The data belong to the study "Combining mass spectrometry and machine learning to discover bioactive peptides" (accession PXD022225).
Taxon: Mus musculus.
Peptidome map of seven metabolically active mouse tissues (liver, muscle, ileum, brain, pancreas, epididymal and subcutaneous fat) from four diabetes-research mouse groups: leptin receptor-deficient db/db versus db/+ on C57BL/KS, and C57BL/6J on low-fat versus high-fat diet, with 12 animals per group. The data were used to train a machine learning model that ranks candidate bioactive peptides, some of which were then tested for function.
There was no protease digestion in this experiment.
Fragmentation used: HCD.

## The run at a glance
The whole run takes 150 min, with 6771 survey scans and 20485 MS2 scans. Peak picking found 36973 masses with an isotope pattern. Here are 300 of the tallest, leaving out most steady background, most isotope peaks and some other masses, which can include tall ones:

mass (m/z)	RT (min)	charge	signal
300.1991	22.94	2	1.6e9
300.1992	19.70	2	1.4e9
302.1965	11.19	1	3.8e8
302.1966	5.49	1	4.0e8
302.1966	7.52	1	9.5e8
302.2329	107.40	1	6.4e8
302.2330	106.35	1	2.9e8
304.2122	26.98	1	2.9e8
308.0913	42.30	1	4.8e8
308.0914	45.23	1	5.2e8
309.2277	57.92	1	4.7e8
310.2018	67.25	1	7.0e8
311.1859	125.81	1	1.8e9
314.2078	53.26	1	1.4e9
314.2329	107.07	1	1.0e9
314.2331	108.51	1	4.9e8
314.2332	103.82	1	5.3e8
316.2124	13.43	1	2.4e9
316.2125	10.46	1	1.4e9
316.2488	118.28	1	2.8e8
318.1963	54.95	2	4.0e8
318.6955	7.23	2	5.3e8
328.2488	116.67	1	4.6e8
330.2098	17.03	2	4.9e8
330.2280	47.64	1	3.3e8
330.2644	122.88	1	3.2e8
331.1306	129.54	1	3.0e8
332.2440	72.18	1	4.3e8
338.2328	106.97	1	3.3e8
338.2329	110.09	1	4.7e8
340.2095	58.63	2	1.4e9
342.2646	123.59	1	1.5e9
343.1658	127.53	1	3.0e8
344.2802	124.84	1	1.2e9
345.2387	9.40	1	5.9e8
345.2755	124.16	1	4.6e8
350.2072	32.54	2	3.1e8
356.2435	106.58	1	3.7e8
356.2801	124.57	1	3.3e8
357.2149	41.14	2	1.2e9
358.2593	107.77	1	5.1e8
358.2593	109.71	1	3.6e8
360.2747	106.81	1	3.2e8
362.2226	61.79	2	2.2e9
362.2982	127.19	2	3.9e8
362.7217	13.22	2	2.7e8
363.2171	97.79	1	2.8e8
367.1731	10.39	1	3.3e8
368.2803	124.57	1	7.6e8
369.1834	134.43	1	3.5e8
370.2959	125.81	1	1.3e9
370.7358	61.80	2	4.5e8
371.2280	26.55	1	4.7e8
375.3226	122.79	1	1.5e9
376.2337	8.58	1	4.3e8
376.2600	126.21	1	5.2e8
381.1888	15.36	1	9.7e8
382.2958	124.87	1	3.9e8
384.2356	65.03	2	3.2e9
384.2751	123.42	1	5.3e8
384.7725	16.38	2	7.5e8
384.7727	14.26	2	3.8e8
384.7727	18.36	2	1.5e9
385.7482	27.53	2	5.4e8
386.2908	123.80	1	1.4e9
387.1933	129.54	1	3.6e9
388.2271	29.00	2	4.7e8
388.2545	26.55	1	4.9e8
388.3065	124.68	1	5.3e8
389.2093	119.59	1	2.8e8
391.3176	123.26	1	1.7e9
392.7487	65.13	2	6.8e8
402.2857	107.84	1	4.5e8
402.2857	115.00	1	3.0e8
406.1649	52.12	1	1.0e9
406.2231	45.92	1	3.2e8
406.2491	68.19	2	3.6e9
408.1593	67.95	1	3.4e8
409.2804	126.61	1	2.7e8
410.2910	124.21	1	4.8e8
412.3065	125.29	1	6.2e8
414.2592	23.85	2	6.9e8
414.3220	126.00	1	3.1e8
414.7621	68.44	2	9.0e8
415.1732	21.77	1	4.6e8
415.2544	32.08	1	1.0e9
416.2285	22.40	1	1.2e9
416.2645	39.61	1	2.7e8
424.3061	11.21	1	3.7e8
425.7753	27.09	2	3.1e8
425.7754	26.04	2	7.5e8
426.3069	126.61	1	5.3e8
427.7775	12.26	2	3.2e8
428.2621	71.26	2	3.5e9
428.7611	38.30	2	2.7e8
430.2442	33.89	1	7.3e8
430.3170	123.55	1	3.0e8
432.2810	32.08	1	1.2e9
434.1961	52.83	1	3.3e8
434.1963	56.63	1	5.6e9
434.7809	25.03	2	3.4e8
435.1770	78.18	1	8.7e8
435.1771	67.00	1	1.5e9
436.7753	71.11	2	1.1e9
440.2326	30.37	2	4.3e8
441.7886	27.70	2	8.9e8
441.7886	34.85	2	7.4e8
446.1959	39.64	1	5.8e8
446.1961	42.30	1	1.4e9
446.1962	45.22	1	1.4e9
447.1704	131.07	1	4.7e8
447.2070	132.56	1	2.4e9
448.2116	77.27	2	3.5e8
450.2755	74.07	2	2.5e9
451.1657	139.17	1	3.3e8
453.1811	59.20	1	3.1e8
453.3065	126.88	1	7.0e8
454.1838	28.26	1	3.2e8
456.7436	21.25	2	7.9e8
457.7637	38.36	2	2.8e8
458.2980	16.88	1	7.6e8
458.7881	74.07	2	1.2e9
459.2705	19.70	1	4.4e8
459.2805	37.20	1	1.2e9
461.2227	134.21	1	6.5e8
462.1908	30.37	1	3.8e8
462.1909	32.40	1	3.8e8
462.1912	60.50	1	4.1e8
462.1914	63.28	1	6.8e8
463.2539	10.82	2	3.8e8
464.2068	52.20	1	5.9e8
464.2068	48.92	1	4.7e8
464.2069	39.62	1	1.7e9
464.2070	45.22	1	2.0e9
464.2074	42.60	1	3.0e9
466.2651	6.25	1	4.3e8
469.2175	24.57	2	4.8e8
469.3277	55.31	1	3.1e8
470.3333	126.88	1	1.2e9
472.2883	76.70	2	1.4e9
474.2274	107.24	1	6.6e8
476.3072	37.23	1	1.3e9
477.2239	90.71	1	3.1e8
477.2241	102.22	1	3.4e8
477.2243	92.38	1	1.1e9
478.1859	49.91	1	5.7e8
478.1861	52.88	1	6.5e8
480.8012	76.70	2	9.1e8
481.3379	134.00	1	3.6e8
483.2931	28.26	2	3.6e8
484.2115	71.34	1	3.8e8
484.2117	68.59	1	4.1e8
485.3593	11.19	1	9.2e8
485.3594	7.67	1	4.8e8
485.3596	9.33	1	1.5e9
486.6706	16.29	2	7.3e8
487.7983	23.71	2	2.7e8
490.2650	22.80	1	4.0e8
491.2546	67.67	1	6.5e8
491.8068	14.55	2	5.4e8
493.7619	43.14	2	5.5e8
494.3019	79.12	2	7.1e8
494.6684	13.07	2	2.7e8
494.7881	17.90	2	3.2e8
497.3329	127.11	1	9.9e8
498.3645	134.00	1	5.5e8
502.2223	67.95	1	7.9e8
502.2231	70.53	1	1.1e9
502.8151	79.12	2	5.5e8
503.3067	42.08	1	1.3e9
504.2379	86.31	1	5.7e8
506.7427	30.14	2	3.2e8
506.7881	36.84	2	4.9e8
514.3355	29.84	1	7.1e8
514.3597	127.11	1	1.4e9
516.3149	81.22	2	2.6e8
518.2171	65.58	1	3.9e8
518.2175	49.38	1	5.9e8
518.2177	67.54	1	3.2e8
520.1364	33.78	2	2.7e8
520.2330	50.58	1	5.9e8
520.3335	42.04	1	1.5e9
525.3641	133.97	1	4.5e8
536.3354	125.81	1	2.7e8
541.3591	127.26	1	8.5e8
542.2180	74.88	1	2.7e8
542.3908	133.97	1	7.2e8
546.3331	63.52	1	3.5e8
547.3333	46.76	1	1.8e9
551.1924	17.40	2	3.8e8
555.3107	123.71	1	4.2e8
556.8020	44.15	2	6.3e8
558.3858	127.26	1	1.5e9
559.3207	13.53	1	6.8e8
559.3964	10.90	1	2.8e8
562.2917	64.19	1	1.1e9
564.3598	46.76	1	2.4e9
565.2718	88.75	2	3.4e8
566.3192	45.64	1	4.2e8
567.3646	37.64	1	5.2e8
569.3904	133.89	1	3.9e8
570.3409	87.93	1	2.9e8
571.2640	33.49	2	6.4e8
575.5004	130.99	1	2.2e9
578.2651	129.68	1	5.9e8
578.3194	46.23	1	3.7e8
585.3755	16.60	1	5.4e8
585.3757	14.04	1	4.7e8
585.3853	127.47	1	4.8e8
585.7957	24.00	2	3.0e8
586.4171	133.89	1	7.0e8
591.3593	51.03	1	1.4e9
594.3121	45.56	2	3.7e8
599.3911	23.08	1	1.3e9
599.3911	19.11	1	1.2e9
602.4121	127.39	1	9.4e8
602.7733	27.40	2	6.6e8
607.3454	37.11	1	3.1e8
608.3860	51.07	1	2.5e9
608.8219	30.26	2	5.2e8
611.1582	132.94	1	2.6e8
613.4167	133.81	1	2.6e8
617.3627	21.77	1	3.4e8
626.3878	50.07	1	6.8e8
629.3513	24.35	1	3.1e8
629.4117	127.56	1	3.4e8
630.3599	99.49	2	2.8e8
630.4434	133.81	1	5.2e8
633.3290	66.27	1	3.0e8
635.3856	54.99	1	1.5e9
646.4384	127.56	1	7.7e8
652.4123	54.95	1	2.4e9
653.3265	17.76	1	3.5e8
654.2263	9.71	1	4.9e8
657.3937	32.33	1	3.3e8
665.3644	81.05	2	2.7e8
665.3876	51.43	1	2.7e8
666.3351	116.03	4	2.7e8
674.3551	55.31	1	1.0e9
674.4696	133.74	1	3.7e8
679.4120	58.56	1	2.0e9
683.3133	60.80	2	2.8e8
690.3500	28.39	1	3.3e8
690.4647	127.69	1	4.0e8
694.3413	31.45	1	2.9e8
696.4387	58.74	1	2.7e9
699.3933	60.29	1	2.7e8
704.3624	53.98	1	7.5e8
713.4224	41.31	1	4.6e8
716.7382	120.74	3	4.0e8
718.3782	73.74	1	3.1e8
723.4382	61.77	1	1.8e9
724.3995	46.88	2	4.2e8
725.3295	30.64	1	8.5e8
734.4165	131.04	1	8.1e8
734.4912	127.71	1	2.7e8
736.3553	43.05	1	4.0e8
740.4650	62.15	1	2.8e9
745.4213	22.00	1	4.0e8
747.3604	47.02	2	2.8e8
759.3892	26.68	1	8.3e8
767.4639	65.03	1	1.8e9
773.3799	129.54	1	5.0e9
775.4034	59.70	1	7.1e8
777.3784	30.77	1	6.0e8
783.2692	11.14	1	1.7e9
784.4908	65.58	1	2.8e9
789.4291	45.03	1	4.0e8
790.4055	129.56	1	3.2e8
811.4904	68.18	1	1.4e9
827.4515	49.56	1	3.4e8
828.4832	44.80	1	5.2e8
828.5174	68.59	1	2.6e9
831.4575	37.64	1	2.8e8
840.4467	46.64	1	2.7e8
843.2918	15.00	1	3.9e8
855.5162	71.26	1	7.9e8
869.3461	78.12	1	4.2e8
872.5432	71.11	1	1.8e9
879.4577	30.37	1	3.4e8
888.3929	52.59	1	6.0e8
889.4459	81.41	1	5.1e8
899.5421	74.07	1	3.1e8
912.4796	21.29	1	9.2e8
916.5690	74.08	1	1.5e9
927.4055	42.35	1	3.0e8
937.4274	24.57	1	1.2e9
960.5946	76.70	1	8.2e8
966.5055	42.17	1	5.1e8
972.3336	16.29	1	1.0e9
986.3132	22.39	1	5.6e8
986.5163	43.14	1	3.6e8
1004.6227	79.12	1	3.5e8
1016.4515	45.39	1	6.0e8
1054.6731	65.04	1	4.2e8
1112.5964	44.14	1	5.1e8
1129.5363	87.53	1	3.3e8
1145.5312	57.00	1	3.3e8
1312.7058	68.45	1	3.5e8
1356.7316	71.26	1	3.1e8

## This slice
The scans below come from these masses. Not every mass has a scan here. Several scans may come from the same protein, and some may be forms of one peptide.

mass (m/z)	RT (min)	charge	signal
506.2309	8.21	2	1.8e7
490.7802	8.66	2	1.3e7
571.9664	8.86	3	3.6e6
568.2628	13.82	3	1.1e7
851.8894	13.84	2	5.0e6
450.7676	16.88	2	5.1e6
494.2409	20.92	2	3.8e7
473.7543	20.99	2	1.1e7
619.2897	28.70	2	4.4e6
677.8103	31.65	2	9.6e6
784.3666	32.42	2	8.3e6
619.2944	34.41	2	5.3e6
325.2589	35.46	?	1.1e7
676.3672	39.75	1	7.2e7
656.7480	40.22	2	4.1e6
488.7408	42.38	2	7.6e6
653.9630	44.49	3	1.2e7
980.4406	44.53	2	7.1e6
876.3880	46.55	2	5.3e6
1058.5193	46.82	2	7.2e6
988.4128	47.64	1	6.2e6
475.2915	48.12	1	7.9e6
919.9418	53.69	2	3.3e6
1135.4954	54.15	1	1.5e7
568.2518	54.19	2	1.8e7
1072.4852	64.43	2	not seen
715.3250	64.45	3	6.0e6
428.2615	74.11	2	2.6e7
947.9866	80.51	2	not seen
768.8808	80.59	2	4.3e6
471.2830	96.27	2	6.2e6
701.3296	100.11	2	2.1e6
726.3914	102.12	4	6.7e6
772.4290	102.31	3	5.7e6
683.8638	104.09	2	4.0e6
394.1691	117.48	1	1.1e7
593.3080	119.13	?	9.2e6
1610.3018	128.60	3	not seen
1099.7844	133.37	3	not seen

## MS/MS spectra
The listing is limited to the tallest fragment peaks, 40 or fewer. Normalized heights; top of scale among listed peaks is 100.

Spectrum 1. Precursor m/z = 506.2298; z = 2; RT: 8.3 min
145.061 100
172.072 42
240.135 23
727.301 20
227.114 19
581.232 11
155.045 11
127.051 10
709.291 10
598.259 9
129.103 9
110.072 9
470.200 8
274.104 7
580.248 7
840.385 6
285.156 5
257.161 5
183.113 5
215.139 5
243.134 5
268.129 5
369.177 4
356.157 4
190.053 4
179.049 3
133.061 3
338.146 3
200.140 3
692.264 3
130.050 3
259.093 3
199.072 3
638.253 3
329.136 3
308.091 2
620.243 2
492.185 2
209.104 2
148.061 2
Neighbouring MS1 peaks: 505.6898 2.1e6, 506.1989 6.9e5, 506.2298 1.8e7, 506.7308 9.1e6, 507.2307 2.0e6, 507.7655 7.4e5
Identified fragments: 172.072 b2 | 727.301 y6 | 227.114 y2 | 581.232 y5-NH3 | 155.045 b2-NH3 | 709.291 y6-H2O | 598.259 y5 | 110.072 immonium H | 470.200 y4 | 580.248 y5-H2O | 840.385 y7 | 285.156 b3 | 257.161 a3 | 215.139 IE-CO internal | 243.134 IE internal | 268.129 b3-NH3 | 356.157 y3 | 338.146 y3-H2O | 209.104 y2-H2O
Peptide call: GNIEQNEHA
Confidence: 99%
Protein: Macrophage mannose receptor 1 (Mrc1, Q61830)

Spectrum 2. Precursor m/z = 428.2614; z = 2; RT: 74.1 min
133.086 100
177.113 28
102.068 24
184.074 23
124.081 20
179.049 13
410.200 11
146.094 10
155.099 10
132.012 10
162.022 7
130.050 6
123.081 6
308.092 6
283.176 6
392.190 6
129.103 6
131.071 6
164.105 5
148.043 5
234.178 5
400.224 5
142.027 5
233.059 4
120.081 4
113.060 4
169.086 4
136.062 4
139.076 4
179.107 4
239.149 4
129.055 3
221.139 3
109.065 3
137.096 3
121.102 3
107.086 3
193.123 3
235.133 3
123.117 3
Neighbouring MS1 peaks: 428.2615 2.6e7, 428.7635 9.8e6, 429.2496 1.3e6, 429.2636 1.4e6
Identified fragments: none
Peptide call: unassigned

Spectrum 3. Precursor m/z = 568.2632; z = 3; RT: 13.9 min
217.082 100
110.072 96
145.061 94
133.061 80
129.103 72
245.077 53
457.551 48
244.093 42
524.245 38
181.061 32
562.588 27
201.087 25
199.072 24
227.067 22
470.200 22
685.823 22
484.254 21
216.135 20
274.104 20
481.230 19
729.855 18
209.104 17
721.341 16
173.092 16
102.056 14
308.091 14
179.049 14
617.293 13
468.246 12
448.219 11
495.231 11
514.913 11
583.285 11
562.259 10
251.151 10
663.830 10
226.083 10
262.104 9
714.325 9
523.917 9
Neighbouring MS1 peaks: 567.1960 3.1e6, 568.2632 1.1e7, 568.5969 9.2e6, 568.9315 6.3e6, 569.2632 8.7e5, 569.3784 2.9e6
Identified fragments: 217.082 a2 | 110.072 immonium H | 133.061 y1 | 245.077 b2 | 244.093 y2-H2O | 562.588 precursor-NH3 3+ | 201.087 AE internal | 227.067 b2-H2O | 470.200 y4 | 685.823 b12 2+ | 216.135 SK internal | 729.855 y13 2+ | 209.104 HA internal | 721.341 b13 2+ | 173.092 TA internal | 102.056 immonium E | 617.293 b11 2+ | 495.231 b9 2+ | 583.285 y5 | 562.259 precursor-H2O 3+ | 251.151 IH internal | 262.104 y2 | 714.325 y6
Peptide call: DESKKTANDMIHAEN
Confidence: 99%
Protein: Moesin (Msn, P26041)

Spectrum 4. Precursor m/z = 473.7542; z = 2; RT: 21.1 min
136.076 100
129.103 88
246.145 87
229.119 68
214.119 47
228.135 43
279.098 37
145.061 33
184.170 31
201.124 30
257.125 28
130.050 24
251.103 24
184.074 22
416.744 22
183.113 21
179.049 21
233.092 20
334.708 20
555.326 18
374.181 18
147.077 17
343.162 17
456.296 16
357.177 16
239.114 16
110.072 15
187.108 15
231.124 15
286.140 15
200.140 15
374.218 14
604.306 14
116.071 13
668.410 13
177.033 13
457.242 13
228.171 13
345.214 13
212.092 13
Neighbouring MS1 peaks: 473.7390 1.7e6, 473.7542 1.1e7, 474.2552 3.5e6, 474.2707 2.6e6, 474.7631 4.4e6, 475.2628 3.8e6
Identified fragments: 136.076 immonium Y | 279.098 b2 | 257.125 y2 | 251.103 a2 | 334.708 y6 2+ | 555.326 y5 | 239.114 y2-H2O | 110.072 immonium H | 286.140 DLG internal | 668.410 y6
Peptide call: YDLGIKHT
Confidence: 60%
Protein: Mast cell carboxypeptidase A (Cpa3, P15089), if the peptide is right

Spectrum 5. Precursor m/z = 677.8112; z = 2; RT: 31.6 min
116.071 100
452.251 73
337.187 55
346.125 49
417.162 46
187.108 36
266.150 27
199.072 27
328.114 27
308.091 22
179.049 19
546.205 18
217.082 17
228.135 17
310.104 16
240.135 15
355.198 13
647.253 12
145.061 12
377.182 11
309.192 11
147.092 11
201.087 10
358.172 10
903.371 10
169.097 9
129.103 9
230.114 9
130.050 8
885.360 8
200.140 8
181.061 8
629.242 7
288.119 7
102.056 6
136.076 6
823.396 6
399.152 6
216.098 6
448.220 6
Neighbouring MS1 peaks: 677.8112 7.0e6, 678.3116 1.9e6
Identified fragments: 116.071 y1 | 452.251 y5 | 337.187 y4-H2O | 346.125 b3 | 417.162 b4 | 187.108 y2 | 266.150 PPA internal | 199.072 b2-H2O | 328.114 b3-H2O | 546.205 b5 | 217.082 b2 | 240.135 y3-H2O | 355.198 y4 | 647.253 b6 | 201.087 EA internal | 358.172 TQQ internal | 903.371 b8 | 169.097 y2-H2O | 230.114 TQ internal | 130.050 b1 | 885.360 b8-H2O | 629.242 b6-H2O | 288.119 SEA internal | 102.056 a1 | 399.152 b4-H2O
Peptide call: (+42.01)-SSEAETQQPPAAP
Confidence: 99%
Protein: Y-box-binding protein 1 (Ybx1, P62960)

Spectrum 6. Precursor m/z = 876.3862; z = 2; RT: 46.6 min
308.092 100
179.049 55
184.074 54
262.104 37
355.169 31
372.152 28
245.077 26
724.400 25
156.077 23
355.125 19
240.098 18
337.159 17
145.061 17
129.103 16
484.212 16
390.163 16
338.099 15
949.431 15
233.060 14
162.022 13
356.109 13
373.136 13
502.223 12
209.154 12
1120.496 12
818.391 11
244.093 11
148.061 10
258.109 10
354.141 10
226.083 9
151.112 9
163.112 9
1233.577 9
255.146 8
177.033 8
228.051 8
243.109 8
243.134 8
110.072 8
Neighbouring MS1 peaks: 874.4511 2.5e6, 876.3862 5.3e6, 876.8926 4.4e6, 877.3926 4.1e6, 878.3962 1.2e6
Identified fragments: 262.104 y2 | 372.152 y3-H2O | 245.077 y2-NH3 | 390.163 y3 | 949.431 b9 | 373.136 y3-NH3 | 1120.496 b11 | 818.391 b8 | 244.093 y2-H2O | 148.061 y1 | 1233.577 b12
Peptide call: GTSDTKDLMGNIEQNE
Confidence: 90%
Protein: Macrophage mannose receptor 1 (Mrc1, Q61830)

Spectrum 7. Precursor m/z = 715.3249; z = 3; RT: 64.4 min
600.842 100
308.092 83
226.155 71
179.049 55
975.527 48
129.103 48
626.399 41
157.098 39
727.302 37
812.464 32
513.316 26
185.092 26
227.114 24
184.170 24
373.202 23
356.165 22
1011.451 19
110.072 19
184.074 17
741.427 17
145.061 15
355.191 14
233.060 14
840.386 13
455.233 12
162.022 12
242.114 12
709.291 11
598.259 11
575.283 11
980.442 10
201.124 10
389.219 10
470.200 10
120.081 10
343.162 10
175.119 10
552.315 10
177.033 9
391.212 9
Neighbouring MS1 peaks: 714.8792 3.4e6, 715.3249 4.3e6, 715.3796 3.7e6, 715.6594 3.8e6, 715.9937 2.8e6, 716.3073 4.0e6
Against scan 1, this peptide measures about 1132.51 Da heavier. Recurring here: scan 1's y2, y4, y5, y6 and y7.
Identified fragments: 157.098 a2 | 727.302 y6 | 185.092 b2 | 227.114 y2 | 1011.451 y9 | 110.072 immonium H | 840.386 y7 | 242.114 b3 | 709.291 y6-H2O | 598.259 y5 | 980.442 y18 2+ | 470.200 y4 | 343.162 b4
Peptide call: SPGTSDTKDLMGNIEQNEHA
Confidence: 90%
Protein: Macrophage mannose receptor 1 (Mrc1, Q61830)

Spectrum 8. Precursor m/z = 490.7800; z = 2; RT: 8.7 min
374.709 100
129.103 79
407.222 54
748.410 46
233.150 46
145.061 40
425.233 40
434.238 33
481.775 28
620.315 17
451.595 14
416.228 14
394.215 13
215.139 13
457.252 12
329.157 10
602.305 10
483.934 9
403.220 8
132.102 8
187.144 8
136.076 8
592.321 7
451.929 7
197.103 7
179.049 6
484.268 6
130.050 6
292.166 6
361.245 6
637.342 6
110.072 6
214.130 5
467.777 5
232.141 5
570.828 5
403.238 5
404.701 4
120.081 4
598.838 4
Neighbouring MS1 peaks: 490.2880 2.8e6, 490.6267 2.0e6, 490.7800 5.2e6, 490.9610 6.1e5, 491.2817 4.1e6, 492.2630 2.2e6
Identified fragments: 374.709 b6 2+ | 748.410 b6 | 233.150 y2 | 425.233 b7 2+ | 481.775 precursor-H2O 2+ | 620.315 b5 | 416.228 b7-H2O 2+ | 215.139 y2-H2O | 457.252 b4 | 329.157 b3 | 602.305 b5-H2O | 132.102 y1 | 136.076 immonium Y | 592.321 a5 | 197.103 b2-NH3 | 292.166 KY internal | 361.245 y3 | 214.130 b2
Peptide call: GRDKYKTL
Confidence: 99%
Protein: Moesin (Msn, P26041) (or a close relative)

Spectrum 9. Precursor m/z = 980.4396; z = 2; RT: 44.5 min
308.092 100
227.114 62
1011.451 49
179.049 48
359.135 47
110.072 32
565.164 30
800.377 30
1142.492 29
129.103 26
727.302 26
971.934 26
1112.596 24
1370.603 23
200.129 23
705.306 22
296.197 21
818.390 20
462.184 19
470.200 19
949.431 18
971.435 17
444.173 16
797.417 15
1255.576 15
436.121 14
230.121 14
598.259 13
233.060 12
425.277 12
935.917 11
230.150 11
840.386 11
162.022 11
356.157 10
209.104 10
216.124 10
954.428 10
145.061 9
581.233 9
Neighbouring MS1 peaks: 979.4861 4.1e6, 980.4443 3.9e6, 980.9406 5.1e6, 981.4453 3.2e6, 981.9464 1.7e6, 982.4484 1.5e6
Against scan 7, this peptide measures about 184.09 Da lighter. Shared peaks include scan 7's y2, y4, y5, y6, y7 and y9.
Identified fragments: 227.114 y2 | 1011.451 y9 | 110.072 immonium H | 800.377 y14 2+ | 1142.492 y10 | 727.302 y6 | 971.934 precursor-NH3 2+ | 1370.603 y12 | 705.306 b7 | 818.390 b8 | 462.184 b5 | 470.200 y4 | 949.431 b9 | 971.435 precursor-H2O 2+ | 444.173 b5-H2O | 1255.576 y11 | 598.259 y5 | 935.917 b17 2+ | 230.150 TK internal | 840.386 y7 | 356.157 y3 | 209.104 y2-H2O | 954.428 y8 | 581.233 y5-NH3
Peptide call: GTSDTKDLMGNIEQNEHA
Confidence: 99%
Protein: Macrophage mannose receptor 1 (Mrc1, Q61830)

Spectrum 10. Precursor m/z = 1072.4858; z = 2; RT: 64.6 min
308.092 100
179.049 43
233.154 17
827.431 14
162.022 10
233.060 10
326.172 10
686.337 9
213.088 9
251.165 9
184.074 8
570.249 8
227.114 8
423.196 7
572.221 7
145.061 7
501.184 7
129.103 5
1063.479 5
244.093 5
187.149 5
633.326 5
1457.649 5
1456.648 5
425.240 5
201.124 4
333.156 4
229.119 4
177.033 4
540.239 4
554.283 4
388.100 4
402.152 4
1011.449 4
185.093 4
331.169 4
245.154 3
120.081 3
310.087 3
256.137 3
The same neutral mass as scan 7, in a different charge state and at about the same time. The peaks in common include scan 7's b2, y2 and y9.
Identified fragments: 227.114 y2 | 1063.479 precursor-H2O 2+ | 1011.449 y9 | 185.093 b2
Peptide call: SPGTSDTKDLMGNIEQNEHA
Confidence: 60%
Protein: Macrophage mannose receptor 1 (Mrc1, Q61830), if the peptide is right

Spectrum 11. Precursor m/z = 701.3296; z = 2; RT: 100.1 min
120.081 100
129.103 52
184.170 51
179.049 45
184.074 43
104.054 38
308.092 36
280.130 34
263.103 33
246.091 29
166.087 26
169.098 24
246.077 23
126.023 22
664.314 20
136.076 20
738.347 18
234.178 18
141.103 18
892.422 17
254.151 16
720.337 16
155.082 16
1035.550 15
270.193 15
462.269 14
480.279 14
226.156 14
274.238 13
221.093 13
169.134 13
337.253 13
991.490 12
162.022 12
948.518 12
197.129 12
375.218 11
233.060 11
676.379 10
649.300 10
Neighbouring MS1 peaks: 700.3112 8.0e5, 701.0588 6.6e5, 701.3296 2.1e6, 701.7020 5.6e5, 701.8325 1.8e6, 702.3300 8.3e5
Identified fragments: 120.081 immonium F | 104.054 immonium M | 280.130 y2 | 263.103 y2-NH3 | 246.091 MN internal | 166.087 y1 | 169.098 b2 | 664.314 y6 | 136.076 immonium Y | 738.347 b7 | 141.103 a2 | 892.422 b9 | 254.151 PGV internal | 720.337 b7-H2O | 155.082 PG internal | 991.490 b10 | 649.300 b6-H2O
Peptide call: APTYFSAPGVMNF
Confidence: 99%
Protein: Protein CASC3 (Casc3, Q8K3W3)

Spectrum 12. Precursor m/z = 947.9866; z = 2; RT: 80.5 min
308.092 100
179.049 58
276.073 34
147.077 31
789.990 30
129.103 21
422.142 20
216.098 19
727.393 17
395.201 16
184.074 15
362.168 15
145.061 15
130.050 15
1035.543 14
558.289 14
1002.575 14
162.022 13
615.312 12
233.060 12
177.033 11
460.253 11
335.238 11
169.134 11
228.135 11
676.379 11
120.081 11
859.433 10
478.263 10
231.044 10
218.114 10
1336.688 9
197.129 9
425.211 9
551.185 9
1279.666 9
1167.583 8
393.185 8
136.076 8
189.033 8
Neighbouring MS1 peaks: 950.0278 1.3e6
Identified fragments: none
Peptide call: no confident match

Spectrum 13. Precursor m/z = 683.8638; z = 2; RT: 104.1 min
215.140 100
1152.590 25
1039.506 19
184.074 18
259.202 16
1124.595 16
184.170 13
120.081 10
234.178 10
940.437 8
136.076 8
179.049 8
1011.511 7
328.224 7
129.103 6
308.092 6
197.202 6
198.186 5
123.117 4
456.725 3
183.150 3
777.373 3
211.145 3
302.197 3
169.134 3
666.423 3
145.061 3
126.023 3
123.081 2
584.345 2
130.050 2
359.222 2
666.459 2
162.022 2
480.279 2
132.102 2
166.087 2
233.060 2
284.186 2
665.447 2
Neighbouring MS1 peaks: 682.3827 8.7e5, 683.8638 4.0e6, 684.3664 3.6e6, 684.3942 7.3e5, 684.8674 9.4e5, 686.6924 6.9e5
Identified fragments: 215.140 y2 | 1152.590 b9 | 1039.506 b8 | 1124.595 a9 | 120.081 immonium F | 940.437 b7 | 136.076 immonium Y | 1011.511 a8 | 328.224 y3 | 183.150 LP-CO internal | 777.373 b6 | 211.145 LP internal
Peptide call: LDRMNFYVLPV
Confidence: 90%
Protein: Mast cell carboxypeptidase A (Cpa3, P15089)

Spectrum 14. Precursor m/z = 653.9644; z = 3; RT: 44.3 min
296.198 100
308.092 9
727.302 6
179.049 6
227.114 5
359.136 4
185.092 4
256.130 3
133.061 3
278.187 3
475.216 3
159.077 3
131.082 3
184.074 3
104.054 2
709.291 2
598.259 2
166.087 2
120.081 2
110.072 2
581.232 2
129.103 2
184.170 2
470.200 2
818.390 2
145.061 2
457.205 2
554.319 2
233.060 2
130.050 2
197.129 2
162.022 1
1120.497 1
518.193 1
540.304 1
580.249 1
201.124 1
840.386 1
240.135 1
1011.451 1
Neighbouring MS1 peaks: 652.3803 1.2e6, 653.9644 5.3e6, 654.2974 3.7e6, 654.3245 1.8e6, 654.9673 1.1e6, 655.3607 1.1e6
Same neutral mass as scan 9, at another charge and at about the same time. Recurring here: that scan's b8, y2, y4, y5, y6, y7 and y9.
Identified fragments: 727.302 y6 | 227.114 y2 | 475.216 b9 2+ | 159.077 b2 | 131.082 a2 | 104.054 immonium M | 709.291 y6-H2O | 598.259 y5 | 110.072 immonium H | 581.232 y5-NH3 | 470.200 y4 | 818.390 b8 | 1120.497 b11 | 580.249 y5-H2O | 840.386 y7 | 1011.451 y9
Peptide call: GTSDTKDLMGNIEQNEHA
Confidence: 90%
Protein: Macrophage mannose receptor 1 (Mrc1, Q61830)

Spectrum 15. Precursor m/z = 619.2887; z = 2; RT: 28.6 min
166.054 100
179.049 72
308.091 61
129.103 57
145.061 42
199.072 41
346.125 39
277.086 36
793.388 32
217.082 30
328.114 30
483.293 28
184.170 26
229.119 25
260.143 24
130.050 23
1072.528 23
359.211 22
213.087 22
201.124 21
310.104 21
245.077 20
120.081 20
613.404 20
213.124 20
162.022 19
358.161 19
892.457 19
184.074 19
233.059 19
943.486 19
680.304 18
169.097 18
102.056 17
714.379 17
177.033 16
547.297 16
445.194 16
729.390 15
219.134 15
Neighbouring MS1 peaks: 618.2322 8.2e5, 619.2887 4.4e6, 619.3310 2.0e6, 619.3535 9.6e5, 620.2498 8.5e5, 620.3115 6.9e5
Identified fragments: none
Peptide call: unidentified

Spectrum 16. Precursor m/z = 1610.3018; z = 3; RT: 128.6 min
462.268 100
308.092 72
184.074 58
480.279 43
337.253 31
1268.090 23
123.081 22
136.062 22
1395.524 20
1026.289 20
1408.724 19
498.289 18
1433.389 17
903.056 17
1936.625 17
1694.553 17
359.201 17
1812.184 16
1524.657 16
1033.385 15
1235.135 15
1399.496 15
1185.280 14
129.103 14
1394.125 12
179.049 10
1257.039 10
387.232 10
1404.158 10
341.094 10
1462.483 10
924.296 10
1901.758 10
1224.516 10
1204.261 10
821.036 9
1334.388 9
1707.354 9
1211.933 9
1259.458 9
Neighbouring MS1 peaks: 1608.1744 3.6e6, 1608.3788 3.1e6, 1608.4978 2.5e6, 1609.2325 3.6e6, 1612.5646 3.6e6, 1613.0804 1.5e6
Identified fragments: none
Peptide call: no confident match

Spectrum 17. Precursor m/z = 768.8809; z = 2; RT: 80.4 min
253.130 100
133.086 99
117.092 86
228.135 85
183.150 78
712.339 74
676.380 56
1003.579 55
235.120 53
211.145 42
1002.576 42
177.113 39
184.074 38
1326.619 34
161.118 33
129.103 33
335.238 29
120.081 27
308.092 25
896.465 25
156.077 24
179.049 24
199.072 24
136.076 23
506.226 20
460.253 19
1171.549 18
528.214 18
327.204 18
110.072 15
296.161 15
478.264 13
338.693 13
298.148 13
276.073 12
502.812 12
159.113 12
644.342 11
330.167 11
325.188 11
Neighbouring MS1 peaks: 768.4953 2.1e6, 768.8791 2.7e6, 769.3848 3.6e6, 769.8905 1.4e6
Identified fragments: 253.130 y2 | 183.150 a2 | 712.339 y13 2+ | 235.120 y2-H2O | 211.145 b2 | 1326.619 y12 | 120.081 immonium F | 896.465 y8 | 156.077 y1 | 1171.549 b11 | 528.214 PPCTE internal | 110.072 immonium H | 644.342 PTFQGL internal
Peptide call: LPPCTEPTFQGLPH
Confidence: 90%
Protein: Uncharacterized protein C1orf50 homolog (Q5EBG8)

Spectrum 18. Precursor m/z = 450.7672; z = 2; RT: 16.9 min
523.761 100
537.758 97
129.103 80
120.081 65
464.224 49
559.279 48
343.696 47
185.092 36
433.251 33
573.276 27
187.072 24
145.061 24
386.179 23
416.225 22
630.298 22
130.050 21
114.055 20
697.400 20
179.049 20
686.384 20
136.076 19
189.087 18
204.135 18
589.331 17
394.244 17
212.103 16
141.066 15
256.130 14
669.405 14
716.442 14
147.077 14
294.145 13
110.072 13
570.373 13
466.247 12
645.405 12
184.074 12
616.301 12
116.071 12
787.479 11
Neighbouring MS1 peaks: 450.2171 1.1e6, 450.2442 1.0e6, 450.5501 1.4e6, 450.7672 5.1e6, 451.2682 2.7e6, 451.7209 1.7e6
Identified fragments: 185.092 b2 | 114.055 b1 | 697.400 b7 | 204.135 y2 | 394.244 y8 2+ | 256.130 b3 | 669.405 a7 | 716.442 y7 | 645.405 y6 | 787.479 y8
Peptide call: (+42.01)-AAAVRSVKG
Confidence: 99%
Protein: 3-hydroxyacyl-CoA dehydrogenase type-2 (Hsd17b10, O08756)

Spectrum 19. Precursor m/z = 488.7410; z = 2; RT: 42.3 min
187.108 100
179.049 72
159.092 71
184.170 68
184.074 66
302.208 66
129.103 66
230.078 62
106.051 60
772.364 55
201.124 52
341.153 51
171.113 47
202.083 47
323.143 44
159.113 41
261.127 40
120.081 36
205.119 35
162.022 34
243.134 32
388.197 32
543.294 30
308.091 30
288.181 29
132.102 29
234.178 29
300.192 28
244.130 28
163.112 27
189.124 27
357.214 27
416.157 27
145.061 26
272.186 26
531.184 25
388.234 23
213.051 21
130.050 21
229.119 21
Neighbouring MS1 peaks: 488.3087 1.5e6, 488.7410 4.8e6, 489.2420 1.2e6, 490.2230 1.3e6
Identified fragments: 187.108 y2-H2O | 159.092 immonium W | 230.078 b2 | 106.051 y1 | 772.364 b6 | 202.083 a2 | 205.119 y2 | 543.294 WDKI internal | 300.192 y3-H2O | 357.214 DKI internal | 416.157 b3 | 531.184 b4 | 213.051 b2-NH3
Peptide call: NDWDKIVS
Confidence: 99%
Protein: Mast cell carboxypeptidase A (Cpa3, P15089)

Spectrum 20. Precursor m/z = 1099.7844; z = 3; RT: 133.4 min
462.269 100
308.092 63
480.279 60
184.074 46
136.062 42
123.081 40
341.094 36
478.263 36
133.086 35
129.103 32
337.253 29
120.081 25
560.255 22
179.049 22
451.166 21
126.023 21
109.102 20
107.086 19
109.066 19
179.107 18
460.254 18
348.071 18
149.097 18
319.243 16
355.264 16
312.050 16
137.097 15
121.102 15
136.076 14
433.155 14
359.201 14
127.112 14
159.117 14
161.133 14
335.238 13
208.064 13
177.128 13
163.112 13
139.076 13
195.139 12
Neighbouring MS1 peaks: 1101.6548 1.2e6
Identified fragments: none
Peptide call: no confident match

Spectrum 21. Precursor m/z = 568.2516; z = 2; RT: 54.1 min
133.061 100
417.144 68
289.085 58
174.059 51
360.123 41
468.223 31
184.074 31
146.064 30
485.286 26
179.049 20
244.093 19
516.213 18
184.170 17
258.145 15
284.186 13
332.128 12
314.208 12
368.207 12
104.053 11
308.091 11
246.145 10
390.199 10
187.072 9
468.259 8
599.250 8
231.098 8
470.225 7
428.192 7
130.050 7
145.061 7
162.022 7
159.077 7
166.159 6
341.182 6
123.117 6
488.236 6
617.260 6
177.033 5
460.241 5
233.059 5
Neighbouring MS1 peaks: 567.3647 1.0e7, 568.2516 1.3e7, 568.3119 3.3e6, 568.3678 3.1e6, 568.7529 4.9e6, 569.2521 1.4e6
Identified fragments: 133.061 y1 | 417.144 b4 | 289.085 b2 | 174.059 b1 | 360.123 b3 | 146.064 a1 | 244.093 DAG internal | 516.213 b5 | 258.145 GVT internal | 332.128 a3 | 104.053 immonium M | 246.145 y2 | 390.199 y4 | 187.072 DA internal | 599.250 b6-H2O | 231.098 TE internal | 145.061 SG internal | 159.077 DA-CO internal | 617.260 b6
Peptide call: (+42.01)-MDAGVTESGLN
Confidence: 99%
Protein: Poly(rC)-binding protein 1 (Pcbp1, P60335)

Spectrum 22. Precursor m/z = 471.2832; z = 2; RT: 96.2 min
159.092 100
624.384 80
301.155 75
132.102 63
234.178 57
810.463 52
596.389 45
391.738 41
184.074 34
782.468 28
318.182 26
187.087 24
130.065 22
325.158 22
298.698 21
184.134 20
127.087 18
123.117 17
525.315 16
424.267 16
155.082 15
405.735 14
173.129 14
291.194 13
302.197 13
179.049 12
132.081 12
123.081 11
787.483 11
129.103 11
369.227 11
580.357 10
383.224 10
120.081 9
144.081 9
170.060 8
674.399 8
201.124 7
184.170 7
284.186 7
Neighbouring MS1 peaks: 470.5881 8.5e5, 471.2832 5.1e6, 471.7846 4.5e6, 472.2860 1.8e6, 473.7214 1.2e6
Identified fragments: 159.092 immonium W | 624.384 b6 | 132.102 y1 | 810.463 b7 | 596.389 a6 | 782.468 a7 | 318.182 y2 | 127.087 a2 | 525.315 b5 | 424.267 b4 | 155.082 b2 | 405.735 b7 2+ | 173.129 TV-CO internal | 787.483 y6 | 674.399 y5 | 201.124 TV internal
Peptide call: GPLRTVWI
Confidence: 99%
Protein: Serine/arginine-rich splicing factor 7 (Srsf7, Q8BL97)

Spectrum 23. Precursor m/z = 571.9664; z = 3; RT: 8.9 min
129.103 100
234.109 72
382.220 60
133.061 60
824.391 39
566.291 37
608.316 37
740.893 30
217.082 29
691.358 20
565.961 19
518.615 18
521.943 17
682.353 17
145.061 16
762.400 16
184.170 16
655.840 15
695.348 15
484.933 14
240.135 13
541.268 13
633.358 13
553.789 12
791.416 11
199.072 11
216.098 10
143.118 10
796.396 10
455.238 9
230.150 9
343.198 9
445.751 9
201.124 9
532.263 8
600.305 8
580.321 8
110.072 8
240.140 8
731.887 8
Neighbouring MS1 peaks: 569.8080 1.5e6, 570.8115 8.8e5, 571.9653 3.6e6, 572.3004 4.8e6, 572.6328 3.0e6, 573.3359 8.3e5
Identified fragments: 234.109 y2 | 382.220 b4 | 133.061 y1 | 824.391 b8 | 566.291 precursor-NH3 3+ | 608.316 b6 | 740.893 b14 2+ | 217.082 y2-NH3 | 691.358 b13 2+ | 565.961 precursor-H2O 3+ | 682.353 b13-H2O 2+ | 762.400 y7 | 655.840 b12 2+ | 695.348 b7 | 541.268 b10 2+ | 633.358 y6 | 553.789 y10 2+ | 791.416 b15 2+ | 216.098 y2-H2O | 796.396 a8 | 230.150 TK internal | 445.751 y8 2+ | 201.124 VT internal | 532.263 b10-H2O 2+ | 580.321 a6 | 240.140 b5 2+ | 731.887 b14-H2O 2+
Peptide call: RGPAPESEKETKAVTN
Confidence: 99%
Protein: Mast cell carboxypeptidase A (Cpa3, P15089)

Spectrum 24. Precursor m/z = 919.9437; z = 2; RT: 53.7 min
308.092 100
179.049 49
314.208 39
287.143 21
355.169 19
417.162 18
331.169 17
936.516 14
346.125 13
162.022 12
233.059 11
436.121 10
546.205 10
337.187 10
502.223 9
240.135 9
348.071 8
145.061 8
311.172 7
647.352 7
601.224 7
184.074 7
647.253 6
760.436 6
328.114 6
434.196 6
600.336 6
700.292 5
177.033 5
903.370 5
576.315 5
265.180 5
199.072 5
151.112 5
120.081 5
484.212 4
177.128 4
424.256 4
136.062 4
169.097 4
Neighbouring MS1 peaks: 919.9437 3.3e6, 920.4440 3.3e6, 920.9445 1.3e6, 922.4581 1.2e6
Against scan 5, the neutral mass is about 484.27 Da heavier. Shared peaks include scan 5's b3, b4, b5, b6 and b8. Moved by the same mass: scan 5's y1 to 600.336 (y7 here), y5 to 936.516 (y11 here).
Identified fragments: 417.162 b4 | 936.516 y11 | 346.125 b3 | 546.205 b5 | 647.253 b6 | 328.114 b3-H2O | 600.336 y7 | 903.370 b8 | 199.072 b2-H2O
Peptide call: (+42.01)-SSEAETQQPPAAPAAALSA
Confidence: 90%
Protein: Y-box-binding protein 1 (Ybx1, P62960)

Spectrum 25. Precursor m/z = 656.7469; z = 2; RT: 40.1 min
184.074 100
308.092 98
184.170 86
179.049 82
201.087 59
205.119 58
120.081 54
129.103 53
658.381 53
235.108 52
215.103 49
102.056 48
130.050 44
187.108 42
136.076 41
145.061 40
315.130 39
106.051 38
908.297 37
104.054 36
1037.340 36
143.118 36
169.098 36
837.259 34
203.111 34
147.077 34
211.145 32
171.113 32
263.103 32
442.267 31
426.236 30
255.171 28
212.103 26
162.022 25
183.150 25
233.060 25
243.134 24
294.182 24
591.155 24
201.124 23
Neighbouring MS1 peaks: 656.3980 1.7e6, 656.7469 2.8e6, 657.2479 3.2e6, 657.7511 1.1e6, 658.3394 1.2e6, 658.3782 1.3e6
Identified fragments: none
Peptide call: no confident match

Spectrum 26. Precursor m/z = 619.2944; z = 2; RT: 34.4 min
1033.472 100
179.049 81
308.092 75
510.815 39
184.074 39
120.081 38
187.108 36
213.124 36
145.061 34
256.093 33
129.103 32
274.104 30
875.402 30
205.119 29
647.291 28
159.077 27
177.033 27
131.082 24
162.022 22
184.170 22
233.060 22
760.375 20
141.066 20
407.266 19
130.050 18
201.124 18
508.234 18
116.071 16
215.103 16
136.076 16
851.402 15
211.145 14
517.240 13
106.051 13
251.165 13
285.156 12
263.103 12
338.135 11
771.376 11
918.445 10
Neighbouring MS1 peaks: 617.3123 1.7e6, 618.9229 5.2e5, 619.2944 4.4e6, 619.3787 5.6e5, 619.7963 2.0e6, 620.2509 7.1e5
Identified fragments: 1033.472 b9 | 120.081 immonium F | 187.108 y2-H2O | 256.093 b3-H2O | 274.104 b3 | 205.119 y2 | 159.077 b2 | 131.082 a2 | 141.066 b2-H2O | 508.234 b9-H2O 2+ | 851.402 y7 | 517.240 b9 2+ | 106.051 y1 | 771.376 b7 | 918.445 b8
Peptide call: GTDLNRNFDVS
Confidence: 99%
Protein: Mast cell carboxypeptidase A (Cpa3, P15089)

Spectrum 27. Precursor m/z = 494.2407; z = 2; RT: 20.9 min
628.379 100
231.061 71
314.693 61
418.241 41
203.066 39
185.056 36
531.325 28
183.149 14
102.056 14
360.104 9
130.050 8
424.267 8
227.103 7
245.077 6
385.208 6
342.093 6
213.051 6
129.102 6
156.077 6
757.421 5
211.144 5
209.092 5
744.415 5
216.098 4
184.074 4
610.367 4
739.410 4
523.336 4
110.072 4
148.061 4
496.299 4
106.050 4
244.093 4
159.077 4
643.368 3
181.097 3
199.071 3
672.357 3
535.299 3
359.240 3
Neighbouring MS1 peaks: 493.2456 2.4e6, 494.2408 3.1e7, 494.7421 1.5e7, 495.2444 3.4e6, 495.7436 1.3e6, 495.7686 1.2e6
Identified fragments: none
Peptide call: none found

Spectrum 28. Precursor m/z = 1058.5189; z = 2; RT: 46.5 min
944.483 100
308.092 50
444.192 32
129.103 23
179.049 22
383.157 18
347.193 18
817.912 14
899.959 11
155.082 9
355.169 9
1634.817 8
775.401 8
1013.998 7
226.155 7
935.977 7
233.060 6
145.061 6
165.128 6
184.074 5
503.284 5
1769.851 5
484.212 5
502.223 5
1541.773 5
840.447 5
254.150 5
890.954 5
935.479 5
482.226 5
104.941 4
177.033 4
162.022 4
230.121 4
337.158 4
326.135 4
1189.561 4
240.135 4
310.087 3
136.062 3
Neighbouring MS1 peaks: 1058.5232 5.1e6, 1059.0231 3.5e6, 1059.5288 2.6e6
Identified fragments: 944.483 y19 2+ | 383.157 b4 | 347.193 y3 | 817.912 y16 2+ | 155.082 PG internal | 1634.817 y16 | 1013.998 b20 2+ | 935.977 y19-NH3 2+ | 145.061 SG internal | 503.284 y5 | 1769.851 b18 | 254.150 PGV internal | 935.479 y19-H2O 2+ | 482.226 b5 | 326.135 b3
Peptide call: (+42.01)-ADPGVPGRYESGTGNLGVKEA
Confidence: 90%
Protein: Uncharacterized protein C1orf50 homolog (Q5EBG8)

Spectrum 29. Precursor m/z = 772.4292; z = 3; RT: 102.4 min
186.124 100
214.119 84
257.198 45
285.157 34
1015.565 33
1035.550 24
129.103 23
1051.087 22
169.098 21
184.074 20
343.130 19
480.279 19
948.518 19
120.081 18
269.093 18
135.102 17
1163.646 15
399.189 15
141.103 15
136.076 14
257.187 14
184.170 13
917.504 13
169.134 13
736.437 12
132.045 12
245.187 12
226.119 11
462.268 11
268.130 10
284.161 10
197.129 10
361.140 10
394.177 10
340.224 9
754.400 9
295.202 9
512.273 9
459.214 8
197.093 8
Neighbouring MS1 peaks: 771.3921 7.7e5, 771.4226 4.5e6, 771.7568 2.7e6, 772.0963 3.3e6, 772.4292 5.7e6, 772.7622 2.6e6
Identified fragments: none
Peptide call: none found

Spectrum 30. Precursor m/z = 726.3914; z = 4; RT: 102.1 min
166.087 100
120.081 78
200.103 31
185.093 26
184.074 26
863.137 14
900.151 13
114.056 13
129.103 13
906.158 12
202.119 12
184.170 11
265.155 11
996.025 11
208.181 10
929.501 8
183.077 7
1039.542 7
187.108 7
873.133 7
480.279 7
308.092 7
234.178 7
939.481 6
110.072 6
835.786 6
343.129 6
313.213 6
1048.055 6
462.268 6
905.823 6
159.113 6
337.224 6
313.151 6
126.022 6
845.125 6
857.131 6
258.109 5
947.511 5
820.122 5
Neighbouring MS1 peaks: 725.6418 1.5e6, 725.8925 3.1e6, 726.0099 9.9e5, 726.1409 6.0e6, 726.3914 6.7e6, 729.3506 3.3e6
Identified fragments: none
Peptide call: no confident match

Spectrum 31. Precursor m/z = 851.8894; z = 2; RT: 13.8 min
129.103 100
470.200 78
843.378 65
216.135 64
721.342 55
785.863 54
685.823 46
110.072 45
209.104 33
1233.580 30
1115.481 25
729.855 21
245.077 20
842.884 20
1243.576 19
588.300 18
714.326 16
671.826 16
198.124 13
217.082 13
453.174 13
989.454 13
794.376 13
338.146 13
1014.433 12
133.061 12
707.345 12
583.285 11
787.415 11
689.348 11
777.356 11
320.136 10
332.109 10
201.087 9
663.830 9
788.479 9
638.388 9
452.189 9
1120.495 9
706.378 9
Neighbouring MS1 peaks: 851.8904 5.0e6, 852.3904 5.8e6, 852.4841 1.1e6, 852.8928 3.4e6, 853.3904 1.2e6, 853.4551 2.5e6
Same neutral mass as scan 3, at another charge and at about the same time. Recurring here: that scan's b2, b12 2+, b13 2+, y1, y4, y5, y6 and y13 2+.
Identified fragments: 470.200 y4 | 843.378 precursor-NH3 2+ | 216.135 SK internal | 721.342 b13 2+ | 785.863 b14 2+ | 685.823 b12 2+ | 110.072 immonium H | 209.104 HA internal | 1233.580 b11 | 1115.481 y10 | 729.855 y13 2+ | 245.077 b2 | 842.884 precursor-H2O 2+ | 1243.576 y11 | 588.300 b5 | 714.326 y6 | 198.124 SK-H2O internal | 217.082 a2 | 453.174 y4-NH3 | 989.454 b9 | 794.376 y14 2+ | 338.146 HAE internal | 1014.433 y9 | 133.061 y1 | 583.285 y5 | 689.348 b6 | 777.356 b14-NH3 2+ | 320.136 HAE-H2O internal | 332.109 b3 | 201.087 AE internal | 452.189 y4-H2O | 1120.495 b10
Peptide call: DESKKTANDMIHAEN
Confidence: 99%
Protein: Moesin (Msn, P26041)

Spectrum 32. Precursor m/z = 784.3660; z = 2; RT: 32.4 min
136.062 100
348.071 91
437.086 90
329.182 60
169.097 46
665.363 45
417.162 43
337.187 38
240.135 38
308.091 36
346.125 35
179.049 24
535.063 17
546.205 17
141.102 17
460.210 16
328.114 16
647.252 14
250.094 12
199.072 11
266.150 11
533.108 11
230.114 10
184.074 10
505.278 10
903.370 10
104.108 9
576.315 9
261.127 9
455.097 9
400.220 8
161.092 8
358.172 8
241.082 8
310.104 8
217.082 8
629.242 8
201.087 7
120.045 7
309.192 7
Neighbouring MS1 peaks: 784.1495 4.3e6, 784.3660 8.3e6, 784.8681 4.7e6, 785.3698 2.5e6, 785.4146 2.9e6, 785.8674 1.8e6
Against scan 5, this peptide measures about 213.11 Da heavier. Shared peaks include that scan's b2, b3, b4, b5, b6 and b8. Moved by the same mass: scan 5's y1 to 329.182 (y4 here), y2 to 400.220 (y5 here), y5 to 665.363 (y8 here).
Identified fragments: 329.182 y4 | 665.363 y8 | 417.162 b4 | 337.187 PPAA internal | 240.135 PAA internal | 346.125 b3 | 546.205 b5 | 328.114 b3-H2O | 647.252 b6 | 199.072 b2-H2O | 266.150 PPA internal | 505.278 PPAAPA internal | 903.370 b8 | 400.220 y5 | 161.092 y2 | 358.172 TQQ internal | 217.082 b2 | 629.242 b6-H2O
Peptide call: (+42.01)-SSEAETQQPPAAPAAA
Confidence: 99%
Protein: Y-box-binding protein 1 (Ybx1, P62960)

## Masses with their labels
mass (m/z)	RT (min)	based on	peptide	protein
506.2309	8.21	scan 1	GNIEQNEHA	Mrc1
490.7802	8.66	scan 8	GRDKYKTL	Msn (or a close relative)
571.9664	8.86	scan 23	RGPAPESEKETKAVTN	Cpa3
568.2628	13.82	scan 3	DESKKTANDMIHAEN	Msn
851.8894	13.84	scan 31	DESKKTANDMIHAEN	Msn
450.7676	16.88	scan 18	(+42.01)-AAAVRSVKG	Hsd17b10
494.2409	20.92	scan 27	unlabelled	-
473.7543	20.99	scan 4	YDLGIKHT (uncertain)	Cpa3, if the peptide is right
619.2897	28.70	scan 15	unlabelled	-
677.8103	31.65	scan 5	(+42.01)-SSEAETQQPPAAP	Ybx1
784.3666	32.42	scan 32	(+42.01)-SSEAETQQPPAAPAAA	Ybx1
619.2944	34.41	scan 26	GTDLNRNFDVS	Cpa3
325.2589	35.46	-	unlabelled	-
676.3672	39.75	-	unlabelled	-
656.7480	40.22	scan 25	unlabelled	-
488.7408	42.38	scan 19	NDWDKIVS	Cpa3
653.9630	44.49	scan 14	GTSDTKDLMGNIEQNEHA	Mrc1
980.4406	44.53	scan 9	GTSDTKDLMGNIEQNEHA	Mrc1
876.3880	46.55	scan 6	GTSDTKDLMGNIEQNE	Mrc1
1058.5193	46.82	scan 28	(+42.01)-ADPGVPGRYESGTGNLGVKEA	Uncharacterized protein C1orf50 homolog (Q5EBG8)
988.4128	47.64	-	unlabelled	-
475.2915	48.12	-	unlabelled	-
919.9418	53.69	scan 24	(+42.01)-SSEAETQQPPAAPAAALSA	Ybx1
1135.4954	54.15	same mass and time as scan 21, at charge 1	(+42.01)-MDAGVTESGLN	Pcbp1
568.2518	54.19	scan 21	(+42.01)-MDAGVTESGLN	Pcbp1
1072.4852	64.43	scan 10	SPGTSDTKDLMGNIEQNEHA (uncertain)	Mrc1, if the peptide is right
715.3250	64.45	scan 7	SPGTSDTKDLMGNIEQNEHA	Mrc1
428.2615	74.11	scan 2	unlabelled	-
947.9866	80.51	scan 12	unlabelled	-
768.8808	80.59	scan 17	LPPCTEPTFQGLPH	Uncharacterized protein C1orf50 homolog (Q5EBG8)
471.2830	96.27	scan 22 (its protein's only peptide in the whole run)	GPLRTVWI	Srsf7 (rests on one peptide)
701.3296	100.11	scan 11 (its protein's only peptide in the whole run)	APTYFSAPGVMNF	Casc3 (rests on one peptide)
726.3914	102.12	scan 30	unlabelled	-
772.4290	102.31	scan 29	unlabelled	-
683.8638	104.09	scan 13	LDRMNFYVLPV	Cpa3
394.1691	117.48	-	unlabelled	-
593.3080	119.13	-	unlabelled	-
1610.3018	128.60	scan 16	unlabelled	-
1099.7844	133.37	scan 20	unlabelled	-

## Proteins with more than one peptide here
- Scans 1, 6, 7, 9 and 14: 4 peptides of Macrophage mannose receptor 1 (Mrc1, Q61830). These scans cover residues 1435-1454 of its 1456 residues. Scan 10 may belong here too.
- Scans 3, 8 and 31: 2 peptides of Moesin (Msn, P26041). These scans cover residues 534-548 and 552-559 of its 577 residues. 1 of the peptides could also come from a close relative.
- Scans 5, 24 and 32: 3 peptides of Y-box-binding protein 1 (Ybx1, P62960). These scans cover residues 2-20 of its 322 residues.
- Scans 13, 19, 23 and 26: 4 peptides of Mast cell carboxypeptidase A (Cpa3, P15089). These scans cover residues 120-127, 207-217, 247-257 and 273-288 of its 417 residues. Scan 4 may belong here too.
- Scans 17 and 28: 2 peptides of Uncharacterized protein C1orf50 homolog (Q5EBG8). These scans cover residues 2-22 and 186-199 of its 199 residues.